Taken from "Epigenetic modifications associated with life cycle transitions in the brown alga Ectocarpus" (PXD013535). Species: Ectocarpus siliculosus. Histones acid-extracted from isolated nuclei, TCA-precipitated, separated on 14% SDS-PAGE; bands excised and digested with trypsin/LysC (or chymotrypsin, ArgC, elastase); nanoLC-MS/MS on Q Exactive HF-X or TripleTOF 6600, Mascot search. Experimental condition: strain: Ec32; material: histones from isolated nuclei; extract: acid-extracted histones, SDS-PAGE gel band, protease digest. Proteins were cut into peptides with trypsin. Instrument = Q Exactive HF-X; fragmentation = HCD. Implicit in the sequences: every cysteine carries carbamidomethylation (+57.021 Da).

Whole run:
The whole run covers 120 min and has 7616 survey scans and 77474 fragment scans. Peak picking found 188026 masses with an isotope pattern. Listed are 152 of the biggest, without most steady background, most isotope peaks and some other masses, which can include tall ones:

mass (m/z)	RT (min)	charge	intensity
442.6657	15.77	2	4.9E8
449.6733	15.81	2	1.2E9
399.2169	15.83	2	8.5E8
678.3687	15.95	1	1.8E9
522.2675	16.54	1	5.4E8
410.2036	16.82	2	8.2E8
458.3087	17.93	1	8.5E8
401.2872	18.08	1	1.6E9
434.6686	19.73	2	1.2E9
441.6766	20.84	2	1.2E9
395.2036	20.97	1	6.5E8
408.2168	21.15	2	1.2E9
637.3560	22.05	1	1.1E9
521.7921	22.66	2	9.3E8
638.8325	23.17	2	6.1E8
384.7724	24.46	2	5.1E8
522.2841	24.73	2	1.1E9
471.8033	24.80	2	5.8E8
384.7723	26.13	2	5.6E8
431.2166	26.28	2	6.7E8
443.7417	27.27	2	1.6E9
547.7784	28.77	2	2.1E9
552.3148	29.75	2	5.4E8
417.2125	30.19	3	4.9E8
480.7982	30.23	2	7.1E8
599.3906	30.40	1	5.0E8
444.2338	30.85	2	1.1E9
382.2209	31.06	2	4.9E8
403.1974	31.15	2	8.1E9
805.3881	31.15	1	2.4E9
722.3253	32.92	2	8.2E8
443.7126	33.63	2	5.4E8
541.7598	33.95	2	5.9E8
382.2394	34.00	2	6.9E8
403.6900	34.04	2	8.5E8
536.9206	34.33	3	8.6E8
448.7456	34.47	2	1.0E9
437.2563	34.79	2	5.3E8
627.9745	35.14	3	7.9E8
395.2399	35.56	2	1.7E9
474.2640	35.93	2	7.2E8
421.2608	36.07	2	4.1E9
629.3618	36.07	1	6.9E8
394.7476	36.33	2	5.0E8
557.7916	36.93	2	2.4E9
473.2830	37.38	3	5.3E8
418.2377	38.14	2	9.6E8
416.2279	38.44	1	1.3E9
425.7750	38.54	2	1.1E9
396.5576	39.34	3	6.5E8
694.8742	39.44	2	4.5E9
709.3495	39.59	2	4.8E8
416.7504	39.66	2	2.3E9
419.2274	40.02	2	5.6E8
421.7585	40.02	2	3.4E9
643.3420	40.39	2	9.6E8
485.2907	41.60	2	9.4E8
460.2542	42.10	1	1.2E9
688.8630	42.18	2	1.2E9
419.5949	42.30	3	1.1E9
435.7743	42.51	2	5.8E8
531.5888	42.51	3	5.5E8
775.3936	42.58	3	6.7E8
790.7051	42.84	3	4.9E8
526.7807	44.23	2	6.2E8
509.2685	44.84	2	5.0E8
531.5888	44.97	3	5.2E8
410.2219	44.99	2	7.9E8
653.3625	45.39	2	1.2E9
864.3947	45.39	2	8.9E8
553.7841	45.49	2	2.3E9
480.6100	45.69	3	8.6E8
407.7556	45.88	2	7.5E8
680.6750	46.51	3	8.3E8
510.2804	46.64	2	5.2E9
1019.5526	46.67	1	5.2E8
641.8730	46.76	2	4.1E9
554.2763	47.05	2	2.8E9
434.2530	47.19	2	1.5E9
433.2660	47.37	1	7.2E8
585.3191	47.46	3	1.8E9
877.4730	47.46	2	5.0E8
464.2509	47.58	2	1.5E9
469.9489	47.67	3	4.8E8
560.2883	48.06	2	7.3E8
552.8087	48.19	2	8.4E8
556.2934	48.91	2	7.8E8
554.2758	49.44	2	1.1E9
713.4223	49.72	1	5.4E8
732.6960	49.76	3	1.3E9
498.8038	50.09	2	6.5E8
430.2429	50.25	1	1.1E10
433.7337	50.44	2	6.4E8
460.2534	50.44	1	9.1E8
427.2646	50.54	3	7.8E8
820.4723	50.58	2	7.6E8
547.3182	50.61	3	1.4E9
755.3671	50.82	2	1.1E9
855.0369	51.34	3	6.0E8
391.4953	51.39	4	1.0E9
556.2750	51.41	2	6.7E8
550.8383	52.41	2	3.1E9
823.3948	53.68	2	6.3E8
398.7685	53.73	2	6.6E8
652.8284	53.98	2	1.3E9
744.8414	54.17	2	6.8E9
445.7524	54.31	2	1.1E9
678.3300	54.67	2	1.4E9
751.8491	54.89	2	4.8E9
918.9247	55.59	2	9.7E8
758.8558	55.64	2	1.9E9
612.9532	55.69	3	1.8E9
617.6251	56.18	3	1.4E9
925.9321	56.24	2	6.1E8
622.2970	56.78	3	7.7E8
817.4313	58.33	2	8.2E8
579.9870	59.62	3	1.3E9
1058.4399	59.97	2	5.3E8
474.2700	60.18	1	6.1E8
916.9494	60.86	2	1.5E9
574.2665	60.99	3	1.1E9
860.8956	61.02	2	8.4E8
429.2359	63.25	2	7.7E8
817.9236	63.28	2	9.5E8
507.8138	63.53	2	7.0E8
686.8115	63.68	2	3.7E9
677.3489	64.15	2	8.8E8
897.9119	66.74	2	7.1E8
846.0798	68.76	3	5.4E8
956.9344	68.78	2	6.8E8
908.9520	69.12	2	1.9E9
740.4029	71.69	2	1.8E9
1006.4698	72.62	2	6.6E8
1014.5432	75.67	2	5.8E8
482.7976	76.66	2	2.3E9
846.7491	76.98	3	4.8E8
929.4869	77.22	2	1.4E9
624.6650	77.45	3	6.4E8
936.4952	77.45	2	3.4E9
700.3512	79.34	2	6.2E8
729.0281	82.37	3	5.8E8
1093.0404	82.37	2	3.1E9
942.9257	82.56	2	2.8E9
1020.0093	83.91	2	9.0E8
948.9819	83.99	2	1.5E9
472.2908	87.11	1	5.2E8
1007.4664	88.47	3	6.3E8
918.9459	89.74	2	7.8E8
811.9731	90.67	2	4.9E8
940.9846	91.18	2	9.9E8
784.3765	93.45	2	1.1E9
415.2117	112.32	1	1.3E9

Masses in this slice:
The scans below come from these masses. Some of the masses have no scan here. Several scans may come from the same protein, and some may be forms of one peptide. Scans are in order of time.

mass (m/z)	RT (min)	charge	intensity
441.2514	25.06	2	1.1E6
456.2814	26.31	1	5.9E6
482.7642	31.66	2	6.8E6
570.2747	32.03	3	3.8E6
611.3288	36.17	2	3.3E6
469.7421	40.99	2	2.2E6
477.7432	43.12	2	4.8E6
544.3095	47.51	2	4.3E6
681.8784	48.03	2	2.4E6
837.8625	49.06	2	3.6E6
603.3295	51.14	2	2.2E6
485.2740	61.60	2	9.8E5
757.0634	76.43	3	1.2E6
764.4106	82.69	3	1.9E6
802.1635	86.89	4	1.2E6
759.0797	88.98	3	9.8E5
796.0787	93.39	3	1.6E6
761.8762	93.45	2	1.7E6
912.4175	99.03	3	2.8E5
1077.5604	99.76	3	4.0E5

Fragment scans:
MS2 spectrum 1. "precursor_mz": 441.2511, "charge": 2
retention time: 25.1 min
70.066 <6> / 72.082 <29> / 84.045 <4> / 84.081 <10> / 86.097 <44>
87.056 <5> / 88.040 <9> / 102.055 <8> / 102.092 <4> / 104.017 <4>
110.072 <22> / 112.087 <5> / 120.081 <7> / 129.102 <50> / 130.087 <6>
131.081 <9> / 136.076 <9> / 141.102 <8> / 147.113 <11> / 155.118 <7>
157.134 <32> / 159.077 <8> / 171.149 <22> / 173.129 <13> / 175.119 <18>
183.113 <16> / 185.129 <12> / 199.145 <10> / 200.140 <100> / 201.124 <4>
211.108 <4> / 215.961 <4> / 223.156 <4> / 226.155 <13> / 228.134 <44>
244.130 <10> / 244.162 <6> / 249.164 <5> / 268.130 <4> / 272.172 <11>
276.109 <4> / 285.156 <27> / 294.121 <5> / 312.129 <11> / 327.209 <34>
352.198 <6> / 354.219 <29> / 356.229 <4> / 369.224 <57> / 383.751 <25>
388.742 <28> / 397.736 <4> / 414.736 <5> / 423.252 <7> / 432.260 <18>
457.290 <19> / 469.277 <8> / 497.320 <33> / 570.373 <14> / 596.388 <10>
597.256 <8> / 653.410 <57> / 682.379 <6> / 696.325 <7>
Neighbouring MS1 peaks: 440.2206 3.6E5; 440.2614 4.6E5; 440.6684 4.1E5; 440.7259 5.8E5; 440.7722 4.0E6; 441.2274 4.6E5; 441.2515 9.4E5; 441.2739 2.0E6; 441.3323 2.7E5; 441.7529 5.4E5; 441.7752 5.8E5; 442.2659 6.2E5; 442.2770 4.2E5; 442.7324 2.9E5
Peak identities: none
Likeliest peptide: no confident match

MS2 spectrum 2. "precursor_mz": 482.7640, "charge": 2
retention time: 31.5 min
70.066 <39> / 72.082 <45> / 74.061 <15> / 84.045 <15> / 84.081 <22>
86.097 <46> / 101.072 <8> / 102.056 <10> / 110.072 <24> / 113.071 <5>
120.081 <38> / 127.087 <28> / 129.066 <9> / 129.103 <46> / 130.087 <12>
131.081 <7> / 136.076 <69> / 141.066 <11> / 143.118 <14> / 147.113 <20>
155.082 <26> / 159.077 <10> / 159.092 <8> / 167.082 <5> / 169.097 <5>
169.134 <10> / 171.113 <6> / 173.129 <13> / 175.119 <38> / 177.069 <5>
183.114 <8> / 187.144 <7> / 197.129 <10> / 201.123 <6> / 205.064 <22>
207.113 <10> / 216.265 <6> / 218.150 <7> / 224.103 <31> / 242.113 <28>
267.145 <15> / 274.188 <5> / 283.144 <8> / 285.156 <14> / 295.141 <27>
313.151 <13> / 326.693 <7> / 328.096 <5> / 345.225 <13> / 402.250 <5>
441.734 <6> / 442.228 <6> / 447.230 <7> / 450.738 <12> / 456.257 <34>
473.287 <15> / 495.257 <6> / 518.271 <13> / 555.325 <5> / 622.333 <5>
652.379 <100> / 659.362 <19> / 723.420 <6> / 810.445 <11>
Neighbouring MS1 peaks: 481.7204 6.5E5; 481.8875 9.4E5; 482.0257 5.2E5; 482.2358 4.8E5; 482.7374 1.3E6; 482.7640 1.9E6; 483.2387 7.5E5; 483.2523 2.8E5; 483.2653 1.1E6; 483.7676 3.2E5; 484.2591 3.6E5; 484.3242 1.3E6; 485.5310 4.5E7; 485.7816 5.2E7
Peak identities: 175.119 = y1, 456.257 = y4, 555.325 = y5, 652.379 = y6, 326.693 = y6^2+, 723.420 = y7, 810.445 = y8, 155.082 = b2, 242.113 = b3, 313.151 = b4, 224.103 = b3-H2O, 295.141 = b4-H2O, 127.087 = a2, 285.156 = a4, 70.066 = immonium P, 72.082 = immonium V
Likeliest peptide: GPSAPVPSPR
Reliability: 99%

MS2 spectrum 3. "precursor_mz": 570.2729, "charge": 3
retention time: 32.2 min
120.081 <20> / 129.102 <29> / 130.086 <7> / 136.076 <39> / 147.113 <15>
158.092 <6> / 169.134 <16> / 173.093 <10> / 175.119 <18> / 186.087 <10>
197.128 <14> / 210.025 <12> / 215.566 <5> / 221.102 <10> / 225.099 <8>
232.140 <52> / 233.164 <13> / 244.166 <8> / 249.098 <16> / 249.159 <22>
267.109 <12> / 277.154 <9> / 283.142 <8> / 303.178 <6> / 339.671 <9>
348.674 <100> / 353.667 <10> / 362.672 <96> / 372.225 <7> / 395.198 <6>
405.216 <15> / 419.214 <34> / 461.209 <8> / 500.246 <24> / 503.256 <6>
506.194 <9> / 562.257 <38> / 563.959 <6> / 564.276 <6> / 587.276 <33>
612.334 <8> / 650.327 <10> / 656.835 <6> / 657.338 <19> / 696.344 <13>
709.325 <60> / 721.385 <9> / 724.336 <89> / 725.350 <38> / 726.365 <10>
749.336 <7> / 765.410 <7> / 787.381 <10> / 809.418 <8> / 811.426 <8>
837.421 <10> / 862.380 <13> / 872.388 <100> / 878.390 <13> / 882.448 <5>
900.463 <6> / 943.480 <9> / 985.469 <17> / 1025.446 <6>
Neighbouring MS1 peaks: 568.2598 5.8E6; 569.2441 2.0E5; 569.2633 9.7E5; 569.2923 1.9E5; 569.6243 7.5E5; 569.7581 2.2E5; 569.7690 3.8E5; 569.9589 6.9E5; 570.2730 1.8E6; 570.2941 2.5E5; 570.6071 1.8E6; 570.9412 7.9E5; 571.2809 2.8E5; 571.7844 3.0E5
Peak identities: 175.119 = y1, 232.140 = y2, 461.209 = y4, 562.257 = y5, 709.325 = y6, 872.388 = y7, 985.469 = y8, 500.246 = b4, 587.276 = b5, 724.336 = b6, 362.672 = b6^2+, 837.421 = b7, 419.214 = b7^2+, 158.092 = y1-NH3, 120.081 = b2-NH3^2+, 353.667 = b6-H2O^2+, 696.344 = a6, 225.099 = internal-SH, 249.159 = internal-IY-CO, 277.154 = internal-IY, 136.076 = immonium Y
Likeliest peptide: VREDSHIYFTNDGR
Reliability: 99%
Probably co-isolated: EHKPDTVIHFAEQR [z=3] - 267.109 = b2, 303.178 = y2, 503.256 = y4, 650.327 = y5, 787.381 = y6, 900.463 = y7

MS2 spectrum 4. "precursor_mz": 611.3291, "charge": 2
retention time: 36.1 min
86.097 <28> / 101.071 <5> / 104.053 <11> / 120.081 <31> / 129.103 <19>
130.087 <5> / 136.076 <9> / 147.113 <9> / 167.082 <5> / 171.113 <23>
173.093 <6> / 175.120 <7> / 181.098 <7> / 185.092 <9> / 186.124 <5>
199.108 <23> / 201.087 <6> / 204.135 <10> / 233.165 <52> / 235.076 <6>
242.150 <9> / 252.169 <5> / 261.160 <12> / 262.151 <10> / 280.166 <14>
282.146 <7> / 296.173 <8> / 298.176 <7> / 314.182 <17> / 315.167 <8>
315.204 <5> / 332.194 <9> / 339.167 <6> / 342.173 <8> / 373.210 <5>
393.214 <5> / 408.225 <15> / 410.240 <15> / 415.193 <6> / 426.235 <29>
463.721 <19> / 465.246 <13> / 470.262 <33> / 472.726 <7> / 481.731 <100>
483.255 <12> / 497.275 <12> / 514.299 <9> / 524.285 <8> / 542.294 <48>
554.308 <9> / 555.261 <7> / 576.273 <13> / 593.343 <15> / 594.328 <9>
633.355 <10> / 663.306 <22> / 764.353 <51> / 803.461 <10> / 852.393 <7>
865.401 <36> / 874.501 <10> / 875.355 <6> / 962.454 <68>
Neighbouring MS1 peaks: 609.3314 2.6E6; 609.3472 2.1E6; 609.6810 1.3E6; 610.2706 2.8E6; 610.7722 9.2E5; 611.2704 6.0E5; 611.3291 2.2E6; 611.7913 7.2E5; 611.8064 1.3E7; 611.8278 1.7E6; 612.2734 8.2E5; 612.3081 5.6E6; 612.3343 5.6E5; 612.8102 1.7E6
Peak identities: 147.113 = y1, 633.355 = y6, 803.461 = y8, 874.501 = y9, 129.103 = y1-H2O, 130.087 = y1-NH3, 514.299 = y5-H2O, 86.097 = immonium L/I, 104.053 = immonium M
Likeliest peptide: ISM(+15.99)AGITTANVK
Reliability: 90%
Probably co-isolated: LFPTTSGQESR [z=2] - 175.120 = y1, 261.160 = b2, 262.151 = y2, 576.273 = y5, 663.306 = y6, 764.353 = y7, 865.401 = y8, 962.454 = y9

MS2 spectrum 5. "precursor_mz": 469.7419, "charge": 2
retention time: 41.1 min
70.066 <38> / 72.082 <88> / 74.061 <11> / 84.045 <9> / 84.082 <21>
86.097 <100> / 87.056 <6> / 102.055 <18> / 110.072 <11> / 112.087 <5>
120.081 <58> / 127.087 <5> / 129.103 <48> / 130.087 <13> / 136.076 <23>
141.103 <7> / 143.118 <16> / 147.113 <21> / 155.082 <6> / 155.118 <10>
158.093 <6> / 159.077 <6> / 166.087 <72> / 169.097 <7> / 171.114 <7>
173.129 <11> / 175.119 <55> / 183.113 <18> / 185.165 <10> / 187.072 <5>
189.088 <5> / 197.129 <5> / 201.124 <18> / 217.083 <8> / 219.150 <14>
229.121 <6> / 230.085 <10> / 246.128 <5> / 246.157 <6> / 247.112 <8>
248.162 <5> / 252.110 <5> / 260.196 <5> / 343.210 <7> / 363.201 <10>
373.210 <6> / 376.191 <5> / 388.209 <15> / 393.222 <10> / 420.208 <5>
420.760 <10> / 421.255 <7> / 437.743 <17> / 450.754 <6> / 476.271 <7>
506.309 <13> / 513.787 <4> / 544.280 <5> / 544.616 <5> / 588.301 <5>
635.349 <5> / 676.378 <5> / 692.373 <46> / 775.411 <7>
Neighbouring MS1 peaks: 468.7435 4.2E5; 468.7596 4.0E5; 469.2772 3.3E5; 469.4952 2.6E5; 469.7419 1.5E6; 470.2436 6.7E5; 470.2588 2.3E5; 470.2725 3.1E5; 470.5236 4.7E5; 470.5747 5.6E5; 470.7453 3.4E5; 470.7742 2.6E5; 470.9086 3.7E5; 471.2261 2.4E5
Peak identities: 175.119 = y1, 246.157 = y2, 393.222 = y3, 506.309 = y4, 635.349 = y5, 692.373 = y6, 420.208 = y7^2+, 247.112 = b2, 158.093 = y1-NH3, 775.411 = y7-CH4SO, 388.209 = y7-CH4SO^2+, 183.113 = b2-CH4SO, 437.743 = precursor-CH4SO^2+, 159.077 = internal-GE-CO, 187.072 = internal-GE, 72.082 = immonium V, 84.045 = immonium E-H2O, 86.097 = immonium L/I, 102.055 = immonium E, 112.087 = immonium R-NH3, 120.081 = immonium F
Likeliest peptide: VM(+15.99)GELFAR
Reliability: 99%

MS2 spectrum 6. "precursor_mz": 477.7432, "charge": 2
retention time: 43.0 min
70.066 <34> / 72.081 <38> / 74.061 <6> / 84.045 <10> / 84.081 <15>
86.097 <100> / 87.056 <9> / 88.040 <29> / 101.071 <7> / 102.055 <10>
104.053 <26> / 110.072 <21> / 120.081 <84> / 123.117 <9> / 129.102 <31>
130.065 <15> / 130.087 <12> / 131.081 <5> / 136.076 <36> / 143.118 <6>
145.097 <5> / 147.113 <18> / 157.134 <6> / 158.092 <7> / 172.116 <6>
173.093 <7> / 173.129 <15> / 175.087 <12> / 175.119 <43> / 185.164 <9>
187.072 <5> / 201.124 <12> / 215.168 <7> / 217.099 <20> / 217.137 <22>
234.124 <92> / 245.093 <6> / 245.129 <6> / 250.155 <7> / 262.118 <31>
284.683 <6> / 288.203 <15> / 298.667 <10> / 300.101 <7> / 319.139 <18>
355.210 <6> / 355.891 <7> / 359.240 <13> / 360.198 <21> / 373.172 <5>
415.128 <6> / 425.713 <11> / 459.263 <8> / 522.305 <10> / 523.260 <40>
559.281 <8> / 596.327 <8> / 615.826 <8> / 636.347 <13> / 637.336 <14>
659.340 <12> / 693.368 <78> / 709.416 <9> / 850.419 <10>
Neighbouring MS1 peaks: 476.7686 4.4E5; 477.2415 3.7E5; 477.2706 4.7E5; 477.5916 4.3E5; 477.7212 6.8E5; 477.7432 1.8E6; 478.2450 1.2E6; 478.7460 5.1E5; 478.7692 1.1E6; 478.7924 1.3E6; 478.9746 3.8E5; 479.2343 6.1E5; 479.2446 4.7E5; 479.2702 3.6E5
Peak identities: 175.119 = y1, 360.198 = y3, 523.260 = y4, 636.347 = y5, 693.368 = y6, 262.118 = b2, 319.139 = b3, 158.092 = y1-NH3, 245.093 = b2-NH3, 87.056 = a1, 234.124 = a2, 84.045 = immonium Q-NH3, 86.097 = immonium L/I, 101.071 = immonium Q, 120.081 = immonium F, 136.076 = immonium Y
Likeliest peptide: NFGLYGQR
Reliability: 99%

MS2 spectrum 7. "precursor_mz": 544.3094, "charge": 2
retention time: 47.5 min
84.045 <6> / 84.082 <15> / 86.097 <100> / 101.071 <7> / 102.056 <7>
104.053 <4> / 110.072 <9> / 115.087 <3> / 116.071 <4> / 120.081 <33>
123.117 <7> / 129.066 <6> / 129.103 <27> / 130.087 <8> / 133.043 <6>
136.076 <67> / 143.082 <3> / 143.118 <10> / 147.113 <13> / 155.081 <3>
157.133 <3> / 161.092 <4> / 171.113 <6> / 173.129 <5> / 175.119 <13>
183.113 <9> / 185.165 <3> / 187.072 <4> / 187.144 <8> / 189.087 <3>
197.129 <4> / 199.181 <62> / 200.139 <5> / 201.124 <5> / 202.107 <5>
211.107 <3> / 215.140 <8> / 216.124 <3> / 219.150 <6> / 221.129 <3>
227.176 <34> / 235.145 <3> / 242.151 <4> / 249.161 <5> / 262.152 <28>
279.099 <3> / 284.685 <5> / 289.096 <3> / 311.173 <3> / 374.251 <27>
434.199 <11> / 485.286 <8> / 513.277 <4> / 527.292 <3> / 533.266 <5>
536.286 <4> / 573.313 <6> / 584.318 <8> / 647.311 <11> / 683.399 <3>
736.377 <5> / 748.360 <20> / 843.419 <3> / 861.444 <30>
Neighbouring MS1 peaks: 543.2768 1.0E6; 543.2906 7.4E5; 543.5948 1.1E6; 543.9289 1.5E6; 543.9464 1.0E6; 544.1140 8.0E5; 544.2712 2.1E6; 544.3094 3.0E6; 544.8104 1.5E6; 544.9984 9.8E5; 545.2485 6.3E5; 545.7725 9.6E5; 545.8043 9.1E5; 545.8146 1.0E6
Peak identities: 175.119 = y1, 262.152 = y2, 434.199 = y4, 533.266 = y5, 647.311 = y6, 748.360 = y7, 861.444 = y8, 227.176 = b2, 199.181 = a2, 187.144 = internal-LT-CO, 197.129 = internal-LT-H2O, 215.140 = internal-LT, 86.097 = immonium L/I
Likeliest peptide: LILTNVGDSR
Reliability: 99%

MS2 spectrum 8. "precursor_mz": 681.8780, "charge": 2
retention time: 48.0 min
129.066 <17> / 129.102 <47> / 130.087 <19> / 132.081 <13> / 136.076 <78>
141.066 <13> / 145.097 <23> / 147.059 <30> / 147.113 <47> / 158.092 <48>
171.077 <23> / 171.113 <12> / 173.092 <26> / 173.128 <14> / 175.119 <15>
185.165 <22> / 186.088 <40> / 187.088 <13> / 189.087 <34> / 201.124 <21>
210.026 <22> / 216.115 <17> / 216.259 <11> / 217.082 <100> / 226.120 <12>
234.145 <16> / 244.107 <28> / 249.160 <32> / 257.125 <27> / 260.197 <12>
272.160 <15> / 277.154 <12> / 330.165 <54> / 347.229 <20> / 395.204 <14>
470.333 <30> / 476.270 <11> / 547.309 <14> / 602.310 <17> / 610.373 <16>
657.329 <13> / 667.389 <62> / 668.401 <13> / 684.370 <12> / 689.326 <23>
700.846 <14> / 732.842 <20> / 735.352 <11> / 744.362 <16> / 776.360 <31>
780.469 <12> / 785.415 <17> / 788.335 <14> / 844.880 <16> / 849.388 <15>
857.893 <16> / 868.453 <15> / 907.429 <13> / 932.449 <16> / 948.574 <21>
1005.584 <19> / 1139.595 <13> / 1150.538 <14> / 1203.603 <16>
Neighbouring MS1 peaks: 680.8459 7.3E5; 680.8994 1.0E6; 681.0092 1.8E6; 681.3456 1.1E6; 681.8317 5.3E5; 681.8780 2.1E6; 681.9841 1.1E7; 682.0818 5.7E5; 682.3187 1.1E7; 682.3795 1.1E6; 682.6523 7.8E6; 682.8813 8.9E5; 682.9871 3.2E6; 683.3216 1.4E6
Peak identities: 175.119 = y1, 610.373 = y6, 667.389 = y7, 780.469 = y8, 1005.584 = y11, 173.092 = b2, 158.092 = y1-NH3, 226.120 = b3-H2O, 145.097 = a2
Likeliest peptide: TAANGPAIGPIGPAR
Reliability: 99%

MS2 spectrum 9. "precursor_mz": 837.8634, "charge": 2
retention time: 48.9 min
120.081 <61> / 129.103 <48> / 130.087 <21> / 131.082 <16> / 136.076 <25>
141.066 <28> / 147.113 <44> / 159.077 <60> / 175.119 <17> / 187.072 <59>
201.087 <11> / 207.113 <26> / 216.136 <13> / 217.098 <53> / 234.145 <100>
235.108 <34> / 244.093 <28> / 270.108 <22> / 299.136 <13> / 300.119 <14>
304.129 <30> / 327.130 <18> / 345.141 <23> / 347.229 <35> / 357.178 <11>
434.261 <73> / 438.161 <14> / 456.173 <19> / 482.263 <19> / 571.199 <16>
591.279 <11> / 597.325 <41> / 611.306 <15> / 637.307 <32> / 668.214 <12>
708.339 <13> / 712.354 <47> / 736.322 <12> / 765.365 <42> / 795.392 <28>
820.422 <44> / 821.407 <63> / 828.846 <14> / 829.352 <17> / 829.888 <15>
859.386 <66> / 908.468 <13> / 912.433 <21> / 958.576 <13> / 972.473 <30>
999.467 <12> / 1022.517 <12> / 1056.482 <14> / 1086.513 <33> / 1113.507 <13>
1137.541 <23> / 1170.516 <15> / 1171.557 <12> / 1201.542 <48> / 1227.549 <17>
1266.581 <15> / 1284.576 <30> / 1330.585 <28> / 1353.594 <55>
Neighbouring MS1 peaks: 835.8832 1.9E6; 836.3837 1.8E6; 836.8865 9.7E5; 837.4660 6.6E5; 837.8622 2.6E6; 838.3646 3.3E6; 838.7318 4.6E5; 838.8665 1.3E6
Peak identities: none
Likeliest peptide: none found

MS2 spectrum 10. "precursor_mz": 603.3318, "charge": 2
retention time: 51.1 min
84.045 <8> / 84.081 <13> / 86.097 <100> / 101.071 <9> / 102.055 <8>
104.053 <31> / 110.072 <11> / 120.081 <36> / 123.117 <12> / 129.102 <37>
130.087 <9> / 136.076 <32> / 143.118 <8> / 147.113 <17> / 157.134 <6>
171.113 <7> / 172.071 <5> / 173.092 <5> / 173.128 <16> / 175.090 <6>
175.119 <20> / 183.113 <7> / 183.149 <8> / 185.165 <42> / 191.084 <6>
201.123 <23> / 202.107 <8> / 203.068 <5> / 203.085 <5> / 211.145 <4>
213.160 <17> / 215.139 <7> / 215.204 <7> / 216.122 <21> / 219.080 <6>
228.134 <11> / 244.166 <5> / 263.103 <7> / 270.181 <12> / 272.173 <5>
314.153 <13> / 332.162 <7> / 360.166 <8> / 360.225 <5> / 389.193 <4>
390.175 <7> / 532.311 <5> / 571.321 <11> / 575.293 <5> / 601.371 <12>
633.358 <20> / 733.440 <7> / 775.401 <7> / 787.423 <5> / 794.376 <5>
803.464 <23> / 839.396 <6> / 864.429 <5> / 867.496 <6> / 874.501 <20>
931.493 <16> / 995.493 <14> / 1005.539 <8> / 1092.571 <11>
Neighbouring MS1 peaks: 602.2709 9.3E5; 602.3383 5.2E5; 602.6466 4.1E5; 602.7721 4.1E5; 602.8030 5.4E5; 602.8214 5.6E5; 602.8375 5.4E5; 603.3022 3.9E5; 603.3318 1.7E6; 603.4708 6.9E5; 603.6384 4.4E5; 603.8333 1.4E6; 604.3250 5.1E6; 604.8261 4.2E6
Against scan 4, this peptide measures about 15.99 Da lighter. The peaks in common include scan 4's y1, y6, y8 and y9.
Peak identities: 147.113 = y1, 360.225 = y3, 532.311 = y5, 633.358 = y6, 803.464 = y8, 874.501 = y9, 1005.539 = y10, 1092.571 = y11, 201.123 = b2, 332.162 = b3, 775.401 = b8, 129.102 = y1-H2O, 130.087 = y1-NH3, 183.113 = b2-H2O, 314.153 = b3-H2O, 173.128 = a2, 84.081 = immonium K-NH3, 86.097 = immonium L/I, 104.053 = immonium M
Likeliest peptide: ISMAGITTANVK
Reliability: 99%

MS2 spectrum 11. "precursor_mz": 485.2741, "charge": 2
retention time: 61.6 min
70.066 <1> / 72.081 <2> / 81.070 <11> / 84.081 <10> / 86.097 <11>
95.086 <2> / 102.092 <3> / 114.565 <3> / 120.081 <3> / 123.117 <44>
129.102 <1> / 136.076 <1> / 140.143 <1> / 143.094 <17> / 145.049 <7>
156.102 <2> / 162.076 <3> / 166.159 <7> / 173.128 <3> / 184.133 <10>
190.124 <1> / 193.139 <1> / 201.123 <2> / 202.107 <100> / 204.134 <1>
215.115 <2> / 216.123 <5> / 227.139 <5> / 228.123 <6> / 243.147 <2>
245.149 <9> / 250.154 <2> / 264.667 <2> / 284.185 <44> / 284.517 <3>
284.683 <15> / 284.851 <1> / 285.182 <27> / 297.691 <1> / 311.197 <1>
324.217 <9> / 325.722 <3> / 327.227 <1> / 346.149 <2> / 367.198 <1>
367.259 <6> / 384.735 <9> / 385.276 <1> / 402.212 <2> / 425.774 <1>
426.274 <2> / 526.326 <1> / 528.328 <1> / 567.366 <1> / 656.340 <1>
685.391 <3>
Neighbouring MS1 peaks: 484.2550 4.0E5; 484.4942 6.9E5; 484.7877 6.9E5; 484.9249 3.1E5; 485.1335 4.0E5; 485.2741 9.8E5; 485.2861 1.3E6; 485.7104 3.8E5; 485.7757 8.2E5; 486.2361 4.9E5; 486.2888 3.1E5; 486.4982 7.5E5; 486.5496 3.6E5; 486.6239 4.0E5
Peak identities: 204.134 = y2, 367.198 = y3, 656.340 = y6, 201.123 = b2, 129.102 = y1-H2O, 173.128 = a2, 84.081 = immonium K-NH3, 86.097 = immonium L/I, 120.081 = immonium F, 136.076 = immonium Y
Likeliest peptide: LSLAFAYGK
Reliability: 90%

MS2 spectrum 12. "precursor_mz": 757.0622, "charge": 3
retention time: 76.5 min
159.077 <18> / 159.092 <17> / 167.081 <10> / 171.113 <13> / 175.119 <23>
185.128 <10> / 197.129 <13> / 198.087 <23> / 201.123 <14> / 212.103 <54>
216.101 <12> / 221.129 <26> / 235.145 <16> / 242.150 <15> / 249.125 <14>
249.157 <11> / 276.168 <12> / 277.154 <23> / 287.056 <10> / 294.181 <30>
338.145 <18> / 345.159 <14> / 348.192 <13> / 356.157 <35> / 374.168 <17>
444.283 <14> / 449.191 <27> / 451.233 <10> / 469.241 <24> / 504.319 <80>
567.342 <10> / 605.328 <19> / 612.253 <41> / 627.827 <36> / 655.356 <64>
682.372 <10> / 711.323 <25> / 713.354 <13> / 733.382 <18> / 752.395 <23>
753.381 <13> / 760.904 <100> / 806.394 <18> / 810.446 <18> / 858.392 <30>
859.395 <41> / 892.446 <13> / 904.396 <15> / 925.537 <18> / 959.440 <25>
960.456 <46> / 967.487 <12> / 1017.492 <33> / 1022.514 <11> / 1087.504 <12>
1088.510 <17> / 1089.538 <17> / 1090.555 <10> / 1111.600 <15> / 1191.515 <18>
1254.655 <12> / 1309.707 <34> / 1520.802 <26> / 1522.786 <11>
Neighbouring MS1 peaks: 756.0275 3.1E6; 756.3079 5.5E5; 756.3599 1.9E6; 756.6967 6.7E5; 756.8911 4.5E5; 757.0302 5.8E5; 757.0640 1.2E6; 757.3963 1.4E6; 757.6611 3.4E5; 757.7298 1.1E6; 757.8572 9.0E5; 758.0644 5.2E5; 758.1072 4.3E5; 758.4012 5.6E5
Peak identities: 294.181 = y2, 504.319 = y4, 1111.600 = y9, 1309.707 = y11, 655.356 = y11^2+, 1520.802 = y13, 760.904 = y13^2+, 810.446 = y14^2+, 159.077 = b2, 216.101 = b3, 374.168 = b5, 277.154 = y2-NH3, 752.395 = y13-NH3^2+, 198.087 = b3-H2O, 356.157 = b5-H2O, 469.241 = b6-H2O, 185.128 = internal-AI, 197.129 = internal-VP, 212.103 = internal-PN, 345.159 = internal-TWG, 348.192 = internal-AIY, 159.092 = immonium W
Likeliest peptide: GTGSAIYVPNPTWGNHIPIFK
Reliability: 99%

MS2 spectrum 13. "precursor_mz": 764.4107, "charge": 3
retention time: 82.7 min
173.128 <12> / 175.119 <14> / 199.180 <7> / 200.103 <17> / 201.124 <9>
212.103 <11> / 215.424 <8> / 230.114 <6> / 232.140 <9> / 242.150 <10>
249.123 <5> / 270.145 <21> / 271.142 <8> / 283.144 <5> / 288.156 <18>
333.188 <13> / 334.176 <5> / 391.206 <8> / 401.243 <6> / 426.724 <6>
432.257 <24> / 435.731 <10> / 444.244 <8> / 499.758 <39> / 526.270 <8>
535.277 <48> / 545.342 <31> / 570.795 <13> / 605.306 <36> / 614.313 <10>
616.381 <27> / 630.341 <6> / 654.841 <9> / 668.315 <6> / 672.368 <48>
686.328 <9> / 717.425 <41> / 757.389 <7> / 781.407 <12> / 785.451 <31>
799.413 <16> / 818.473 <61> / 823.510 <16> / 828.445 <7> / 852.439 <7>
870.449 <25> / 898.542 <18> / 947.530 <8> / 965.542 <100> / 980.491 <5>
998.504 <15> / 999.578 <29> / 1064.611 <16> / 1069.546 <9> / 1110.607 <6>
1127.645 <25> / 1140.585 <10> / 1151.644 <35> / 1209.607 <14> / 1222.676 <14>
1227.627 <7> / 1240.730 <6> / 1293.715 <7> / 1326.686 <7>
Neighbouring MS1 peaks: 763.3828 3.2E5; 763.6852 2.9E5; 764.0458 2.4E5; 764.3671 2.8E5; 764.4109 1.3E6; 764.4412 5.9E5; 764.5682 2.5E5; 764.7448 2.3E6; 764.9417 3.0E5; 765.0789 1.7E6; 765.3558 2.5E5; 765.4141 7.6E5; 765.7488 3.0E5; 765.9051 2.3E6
Peak identities: 175.119 = y1, 232.140 = y2, 333.188 = y3, 432.257 = y4, 545.342 = y5, 616.381 = y6, 717.425 = y7, 818.473 = y8, 965.542 = y9, 1064.611 = y10, 1151.644 = y11, 1222.676 = y12, 1293.715 = y13, 686.328 = b6, 799.413 = b7, 870.449 = b8, 435.731 = b8^2+, 998.504 = b9, 499.758 = b9^2+, 1069.546 = b10, 535.277 = b10^2+, 1140.585 = b11, 570.795 = b11^2+, 614.313 = b12^2+, 1326.686 = b13, 947.530 = y9-H2O, 668.315 = b6-H2O, 781.407 = b7-H2O, 391.206 = b7-H2O^2+, 852.439 = b8-H2O, 426.724 = b8-H2O^2+, 980.491 = b9-H2O, 526.270 = b10-H2O^2+, 1209.607 = b12-H2O, 605.306 = b12-H2O^2+, 654.841 = b13-H2O^2+, 173.128 = internal-VT-CO, 200.103 = internal-AQ, 201.124 = internal-VT, 212.103 = internal-AAS-H2O, 230.114 = internal-AAS, 249.123 = internal-FT, 271.142 = internal-AQA, 334.176 = internal-SVF
Likeliest peptide: EGM(+15.99)RPVLAQAASVFTTAIVTGR
Reliability: 99%

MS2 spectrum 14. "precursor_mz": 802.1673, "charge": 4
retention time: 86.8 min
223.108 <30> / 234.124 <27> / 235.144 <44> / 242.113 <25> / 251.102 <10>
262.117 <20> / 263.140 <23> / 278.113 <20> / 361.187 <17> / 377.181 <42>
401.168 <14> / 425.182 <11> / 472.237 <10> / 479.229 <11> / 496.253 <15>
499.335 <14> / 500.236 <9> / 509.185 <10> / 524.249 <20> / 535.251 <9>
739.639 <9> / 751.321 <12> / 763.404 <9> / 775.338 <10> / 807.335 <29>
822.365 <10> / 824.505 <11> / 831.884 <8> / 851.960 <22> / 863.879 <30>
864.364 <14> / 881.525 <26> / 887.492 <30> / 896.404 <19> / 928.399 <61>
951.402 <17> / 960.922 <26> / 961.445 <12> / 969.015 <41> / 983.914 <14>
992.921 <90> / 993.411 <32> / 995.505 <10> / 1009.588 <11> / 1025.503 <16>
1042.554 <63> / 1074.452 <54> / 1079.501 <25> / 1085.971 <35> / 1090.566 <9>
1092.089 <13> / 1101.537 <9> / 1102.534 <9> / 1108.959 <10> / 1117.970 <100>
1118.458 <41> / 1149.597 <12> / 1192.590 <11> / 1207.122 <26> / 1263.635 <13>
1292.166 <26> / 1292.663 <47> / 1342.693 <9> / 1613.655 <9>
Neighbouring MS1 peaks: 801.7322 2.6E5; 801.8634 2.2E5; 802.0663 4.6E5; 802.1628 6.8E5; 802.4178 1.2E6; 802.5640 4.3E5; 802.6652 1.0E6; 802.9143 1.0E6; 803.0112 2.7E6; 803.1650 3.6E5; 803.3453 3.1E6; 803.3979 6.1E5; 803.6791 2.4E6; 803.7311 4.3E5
Peak identities: 499.335 = y4, 824.505 = y7, 881.525 = y8, 1009.588 = y9, 851.960 = y16^2+, 887.492 = y17^2+, 969.015 = y18^2+, 1042.554 = y19^2+, 1092.089 = y20^2+, 1149.597 = y21^2+, 1207.122 = y22^2+, 1263.635 = y23^2+, 1292.166 = y24^2+, 263.140 = b2, 377.181 = b3, 524.249 = b4, 235.144 = a2, 496.253 = a4, 361.187 = internal-NFV, 401.168 = internal-GLDD, 425.182 = internal-YNF, 1292.663 = y24^2+ isotope
Likeliest peptide: VYNFVGLDDVFYAGSHGLEIQGPLDRPVK
Reliability: 99%

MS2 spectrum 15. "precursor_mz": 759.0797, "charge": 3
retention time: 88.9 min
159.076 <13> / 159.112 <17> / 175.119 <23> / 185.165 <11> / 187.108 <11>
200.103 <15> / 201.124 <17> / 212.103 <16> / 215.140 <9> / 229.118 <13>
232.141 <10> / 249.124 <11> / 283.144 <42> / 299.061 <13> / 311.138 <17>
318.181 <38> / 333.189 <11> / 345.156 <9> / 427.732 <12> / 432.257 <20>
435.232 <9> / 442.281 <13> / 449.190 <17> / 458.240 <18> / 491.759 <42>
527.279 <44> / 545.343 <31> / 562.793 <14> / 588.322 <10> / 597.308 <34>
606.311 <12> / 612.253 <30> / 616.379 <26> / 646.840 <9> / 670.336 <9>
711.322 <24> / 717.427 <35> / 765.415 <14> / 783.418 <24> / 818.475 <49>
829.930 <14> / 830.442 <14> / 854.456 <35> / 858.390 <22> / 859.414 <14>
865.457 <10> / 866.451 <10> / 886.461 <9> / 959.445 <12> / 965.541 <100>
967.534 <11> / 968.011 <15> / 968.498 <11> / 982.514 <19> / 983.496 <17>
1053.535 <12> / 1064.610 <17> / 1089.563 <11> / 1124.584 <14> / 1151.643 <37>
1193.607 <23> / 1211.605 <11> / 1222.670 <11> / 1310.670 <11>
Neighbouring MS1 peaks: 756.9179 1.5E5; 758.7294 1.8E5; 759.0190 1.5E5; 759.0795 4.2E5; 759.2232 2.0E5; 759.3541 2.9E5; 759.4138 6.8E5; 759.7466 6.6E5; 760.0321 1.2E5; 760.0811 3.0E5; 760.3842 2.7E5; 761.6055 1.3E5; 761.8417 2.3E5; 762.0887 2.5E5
Relative to scan 13, the neutral mass is about 15.99 Da lighter. Shared peaks include that scan's y5, y6, y7, y8, y9, y10, y11 and y12. Moved by the same mass, divided by the ion's charge: scan 13's b6 to 670.336, b7 to 783.418, b8 to 854.456, b8^2+ to 427.732, b9 to 982.514.
Peak identities: 175.119 = y1, 232.141 = y2, 333.189 = y3, 432.257 = y4, 545.343 = y5, 616.379 = y6, 717.427 = y7, 818.475 = y8, 965.541 = y9, 1064.610 = y10, 1151.643 = y11, 1222.670 = y12, 670.336 = b6, 783.418 = b7, 854.456 = b8, 427.732 = b8^2+, 982.514 = b9, 491.759 = b9^2+, 527.279 = b10^2+, 1124.584 = b11, 562.793 = b11^2+, 1211.605 = b12, 606.311 = b12^2+, 830.442 = b16^2+, 765.415 = b7-H2O, 1193.607 = b12-H2O, 597.308 = b12-H2O^2+, 646.840 = b13-H2O^2+, 159.076 = a2, 159.112 = internal-SV-CO, 187.108 = internal-SV, 200.103 = internal-AQ, 201.124 = internal-VT, 249.124 = internal-FT
Likeliest peptide: EGMRPVLAQAASVFTTAIVTGR
Reliability: 99%

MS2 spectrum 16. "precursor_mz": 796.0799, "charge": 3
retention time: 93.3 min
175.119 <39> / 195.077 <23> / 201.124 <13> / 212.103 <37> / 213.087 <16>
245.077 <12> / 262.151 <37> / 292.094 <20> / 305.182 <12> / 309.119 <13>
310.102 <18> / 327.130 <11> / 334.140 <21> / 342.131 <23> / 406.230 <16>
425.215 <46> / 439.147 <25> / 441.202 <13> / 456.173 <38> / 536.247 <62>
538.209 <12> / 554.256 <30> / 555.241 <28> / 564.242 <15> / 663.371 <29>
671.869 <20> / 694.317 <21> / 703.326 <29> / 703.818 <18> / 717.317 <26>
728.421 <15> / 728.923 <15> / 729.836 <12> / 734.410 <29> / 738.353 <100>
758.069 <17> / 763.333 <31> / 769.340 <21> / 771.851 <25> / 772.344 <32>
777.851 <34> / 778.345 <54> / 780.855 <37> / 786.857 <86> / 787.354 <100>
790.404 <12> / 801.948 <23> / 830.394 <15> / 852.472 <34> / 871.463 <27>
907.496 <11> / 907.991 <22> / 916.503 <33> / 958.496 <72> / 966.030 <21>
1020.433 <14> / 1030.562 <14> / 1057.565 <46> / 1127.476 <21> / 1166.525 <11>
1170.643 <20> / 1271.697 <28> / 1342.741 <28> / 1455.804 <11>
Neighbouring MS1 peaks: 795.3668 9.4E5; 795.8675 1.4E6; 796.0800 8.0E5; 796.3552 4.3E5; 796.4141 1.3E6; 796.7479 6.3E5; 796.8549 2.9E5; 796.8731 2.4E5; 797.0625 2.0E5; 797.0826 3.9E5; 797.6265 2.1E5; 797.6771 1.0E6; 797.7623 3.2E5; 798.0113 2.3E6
Peak identities: 305.182 = y3, 406.230 = y4, 663.371 = y7, 734.410 = y8, 871.463 = y9, 958.496 = y10, 1057.565 = y11, 1170.643 = y12, 1271.697 = y13, 1342.741 = y14, 671.869 = y14^2+, 1455.804 = y15, 728.421 = y15^2+, 801.948 = y16^2+, 852.472 = y17^2+, 916.503 = y18^2+, 966.030 = y19^2+, 1030.562 = y20^2+, 758.069 = y22^3+, 212.103 = b2, 327.130 = b3, 456.173 = b4, 555.241 = b5, 201.124 = y2-NH3, 907.496 = y18-H2O^2+, 907.991 = y18-NH3^2+, 195.077 = b2-NH3, 309.119 = b3-H2O, 310.102 = b3-NH3, 439.147 = b4-NH3, 538.209 = b5-NH3, 790.404 = precursor-NH3^3+, 213.087 = internal-PD, 245.077 = internal-DE, 342.131 = internal-PDE, 441.202 = internal-PDEV, 728.923 = y15^2+ isotope
Likeliest peptide: NPDEVQTFLATLVSHAGTVTSAK
Reliability: 99%

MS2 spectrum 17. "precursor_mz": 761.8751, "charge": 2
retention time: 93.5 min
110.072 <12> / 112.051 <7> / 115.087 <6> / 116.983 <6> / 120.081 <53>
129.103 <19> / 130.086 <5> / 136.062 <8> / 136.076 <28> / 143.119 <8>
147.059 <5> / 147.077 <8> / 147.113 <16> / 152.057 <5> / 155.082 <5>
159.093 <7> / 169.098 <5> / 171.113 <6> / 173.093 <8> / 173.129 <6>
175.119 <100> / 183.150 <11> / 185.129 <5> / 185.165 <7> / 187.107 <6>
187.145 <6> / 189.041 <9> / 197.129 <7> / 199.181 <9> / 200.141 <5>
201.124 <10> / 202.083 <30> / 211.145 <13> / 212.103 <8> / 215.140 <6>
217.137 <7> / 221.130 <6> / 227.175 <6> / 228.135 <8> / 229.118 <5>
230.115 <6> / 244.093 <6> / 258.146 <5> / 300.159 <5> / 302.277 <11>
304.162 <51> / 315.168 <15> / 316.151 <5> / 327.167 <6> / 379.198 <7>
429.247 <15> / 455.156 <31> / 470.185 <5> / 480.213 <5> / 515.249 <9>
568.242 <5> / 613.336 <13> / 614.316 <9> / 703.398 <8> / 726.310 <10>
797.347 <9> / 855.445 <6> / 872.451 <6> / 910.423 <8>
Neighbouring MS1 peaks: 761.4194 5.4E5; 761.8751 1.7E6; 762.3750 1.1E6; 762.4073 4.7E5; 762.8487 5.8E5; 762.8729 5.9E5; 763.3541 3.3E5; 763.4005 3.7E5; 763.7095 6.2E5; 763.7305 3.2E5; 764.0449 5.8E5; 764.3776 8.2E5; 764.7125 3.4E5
Peak identities: none
Likeliest peptide: no peptide assigned

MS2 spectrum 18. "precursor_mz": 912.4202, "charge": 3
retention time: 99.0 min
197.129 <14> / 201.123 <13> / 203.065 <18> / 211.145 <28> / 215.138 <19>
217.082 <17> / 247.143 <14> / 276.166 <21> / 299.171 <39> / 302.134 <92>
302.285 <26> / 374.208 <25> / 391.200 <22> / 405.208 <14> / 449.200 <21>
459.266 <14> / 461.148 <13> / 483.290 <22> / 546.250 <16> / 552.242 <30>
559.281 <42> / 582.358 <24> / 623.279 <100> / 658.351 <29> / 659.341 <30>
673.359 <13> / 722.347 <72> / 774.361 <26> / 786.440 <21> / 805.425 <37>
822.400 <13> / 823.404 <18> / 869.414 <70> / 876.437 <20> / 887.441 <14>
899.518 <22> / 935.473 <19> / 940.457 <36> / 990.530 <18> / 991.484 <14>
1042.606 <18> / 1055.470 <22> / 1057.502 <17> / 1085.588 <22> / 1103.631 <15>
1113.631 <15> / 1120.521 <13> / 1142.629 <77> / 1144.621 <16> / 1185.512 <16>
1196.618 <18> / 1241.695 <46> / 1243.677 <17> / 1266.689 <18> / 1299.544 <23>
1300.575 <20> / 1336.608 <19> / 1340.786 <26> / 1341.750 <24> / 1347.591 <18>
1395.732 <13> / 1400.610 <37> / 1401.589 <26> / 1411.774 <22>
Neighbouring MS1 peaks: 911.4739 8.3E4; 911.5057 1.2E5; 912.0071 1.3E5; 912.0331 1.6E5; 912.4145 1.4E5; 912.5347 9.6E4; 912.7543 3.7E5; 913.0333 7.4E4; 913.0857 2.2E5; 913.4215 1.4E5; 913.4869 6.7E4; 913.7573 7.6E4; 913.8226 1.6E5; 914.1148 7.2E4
Peak identities: 276.166 = y2, 405.208 = y3, 552.242 = y4, 623.279 = y5, 722.347 = y6, 869.414 = y7, 940.457 = y8, 1055.470 = y9, 1299.544 = y11, 1400.610 = y12, 203.065 = b2, 302.134 = b3, 449.200 = b4, 546.250 = b5, 659.341 = b6, 822.400 = b7, 935.473 = b8, 559.281 = y5-CH4SO, 658.351 = y6-CH4SO, 991.484 = y9-CH4SO, 1120.521 = y10-CH4SO, 374.208 = internal-PIY, 461.148 = internal-TDED
Likeliest peptide: SDVFPIYLGDDITDEDAFVAM(+15.99)ETR
Reliability: 99%
Probably co-isolated: VAQLAVVGWILVDQGVR [z=2] - 299.171 = b3, 459.266 = y4, 483.290 = b5, 582.358 = b6, 673.359 = y6, 786.440 = y7, 1142.629 = y10, 1241.695 = y11

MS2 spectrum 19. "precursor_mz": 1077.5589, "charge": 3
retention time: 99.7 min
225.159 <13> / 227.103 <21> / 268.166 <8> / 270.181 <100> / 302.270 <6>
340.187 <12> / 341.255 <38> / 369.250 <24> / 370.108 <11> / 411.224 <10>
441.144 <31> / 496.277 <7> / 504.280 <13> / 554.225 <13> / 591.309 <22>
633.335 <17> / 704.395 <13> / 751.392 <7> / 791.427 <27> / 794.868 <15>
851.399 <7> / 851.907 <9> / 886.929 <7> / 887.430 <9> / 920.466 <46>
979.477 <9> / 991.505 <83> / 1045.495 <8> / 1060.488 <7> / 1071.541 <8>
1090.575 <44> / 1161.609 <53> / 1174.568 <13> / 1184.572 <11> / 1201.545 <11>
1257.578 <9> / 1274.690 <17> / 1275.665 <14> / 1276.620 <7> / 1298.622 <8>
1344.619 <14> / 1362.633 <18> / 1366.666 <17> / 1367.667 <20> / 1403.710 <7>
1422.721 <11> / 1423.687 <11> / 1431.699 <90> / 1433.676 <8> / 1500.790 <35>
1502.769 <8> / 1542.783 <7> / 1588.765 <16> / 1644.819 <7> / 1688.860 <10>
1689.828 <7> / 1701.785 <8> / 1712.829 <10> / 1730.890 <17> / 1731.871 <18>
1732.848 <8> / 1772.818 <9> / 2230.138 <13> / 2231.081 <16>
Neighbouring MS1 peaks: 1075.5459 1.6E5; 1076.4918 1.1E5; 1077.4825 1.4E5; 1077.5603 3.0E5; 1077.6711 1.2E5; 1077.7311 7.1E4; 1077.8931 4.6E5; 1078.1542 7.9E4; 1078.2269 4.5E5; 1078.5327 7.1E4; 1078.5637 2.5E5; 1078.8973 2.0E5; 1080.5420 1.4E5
Peak identities: 504.280 = y4, 591.309 = y5, 704.395 = y6, 791.427 = y7, 920.466 = y8, 991.505 = y9, 1090.575 = y10, 1161.609 = y11, 1274.690 = y12, 1500.790 = y14, 1688.860 = y16, 1431.699 = y26^2+, 270.181 = b3, 369.250 = b4, 1542.783 = b14, 1730.890 = b16, 1422.721 = y26-H2O^2+, 341.255 = a4, 1071.541 = precursor-H2O^3+, 227.103 = internal-PE, 268.166 = internal-VPA, 340.187 = internal-PEI, 411.224 = internal-PEIA, 496.277 = internal-PAVLD, 633.335 = internal-PAVLDH
Likeliest peptide: VGLVPAVLDHPEWETSPEIAVAESISSIER
Reliability: 90%

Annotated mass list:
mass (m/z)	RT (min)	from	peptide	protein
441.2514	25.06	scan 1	no label	-
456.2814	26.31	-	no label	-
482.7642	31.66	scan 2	GPSAPVPSPR	protein-tyrosine-phosphatase (D7G0E2)
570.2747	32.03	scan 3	VREDSHIYFTNDGR	AAT
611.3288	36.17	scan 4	ISM(+15.99)AGITTANVK	AAT
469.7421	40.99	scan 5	VM(+15.99)GELFAR	AAT
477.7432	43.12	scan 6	NFGLYGQR	AAT
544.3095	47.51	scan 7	LILTNVGDSR	PPM-type phosphatase domain-containing protein (D7FSZ0)
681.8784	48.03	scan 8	TAANGPAIGPIGPAR	protein-tyrosine-phosphatase (D7G0E2)
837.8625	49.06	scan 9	no label	-
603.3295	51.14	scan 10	ISMAGITTANVK	AAT
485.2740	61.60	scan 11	LSLAFAYGK	AAT
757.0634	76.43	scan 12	GTGSAIYVPNPTWGNHIPIFK	AAT
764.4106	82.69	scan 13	EGM(+15.99)RPVLAQAASVFTTAIVTGR	TPP
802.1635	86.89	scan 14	VYNFVGLDDVFYAGSHGLEIQGPLDRPVK	TPP
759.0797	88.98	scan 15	EGMRPVLAQAASVFTTAIVTGR	TPP
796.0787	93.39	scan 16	NPDEVQTFLATLVSHAGTVTSAK	TPP
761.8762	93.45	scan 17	no label	-
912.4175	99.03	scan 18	SDVFPIYLGDDITDEDAFVAM(+15.99)ETR	TPP
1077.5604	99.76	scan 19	VGLVPAVLDHPEWETSPEIAVAESISSIER	PPM-type phosphatase domain-containing protein (D7FSZ0)

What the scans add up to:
- Scans 2 and 8: 2 peptides of protein-tyrosine-phosphatase (Esi_0040_0108, D7G0E2). These scans cover residues 185-209 of its 394 residues.
- Scans 3, 4, 5, 6, 10, 11 and 12: 6 peptides of Aspartate aminotransferase (AAT, D7FVR8). These scans cover residues 79-87, 111-118, 121-141, 251-258 and 365-390 of its 401 residues.
- Scans 7 and 19: 2 peptides of PPM-type phosphatase domain-containing protein (Esi_0242_0025, D7FSZ0). These scans cover residues 60-89 and 116-125 of its 326 residues.
- Scans 13, 14, 15, 16 and 18: 4 peptides of Trehalose 6-phosphate phosphatase (TPP, D8LC06). These scans cover residues 74-95, 100-128, 231-254 and 283-305 of its 316 residues.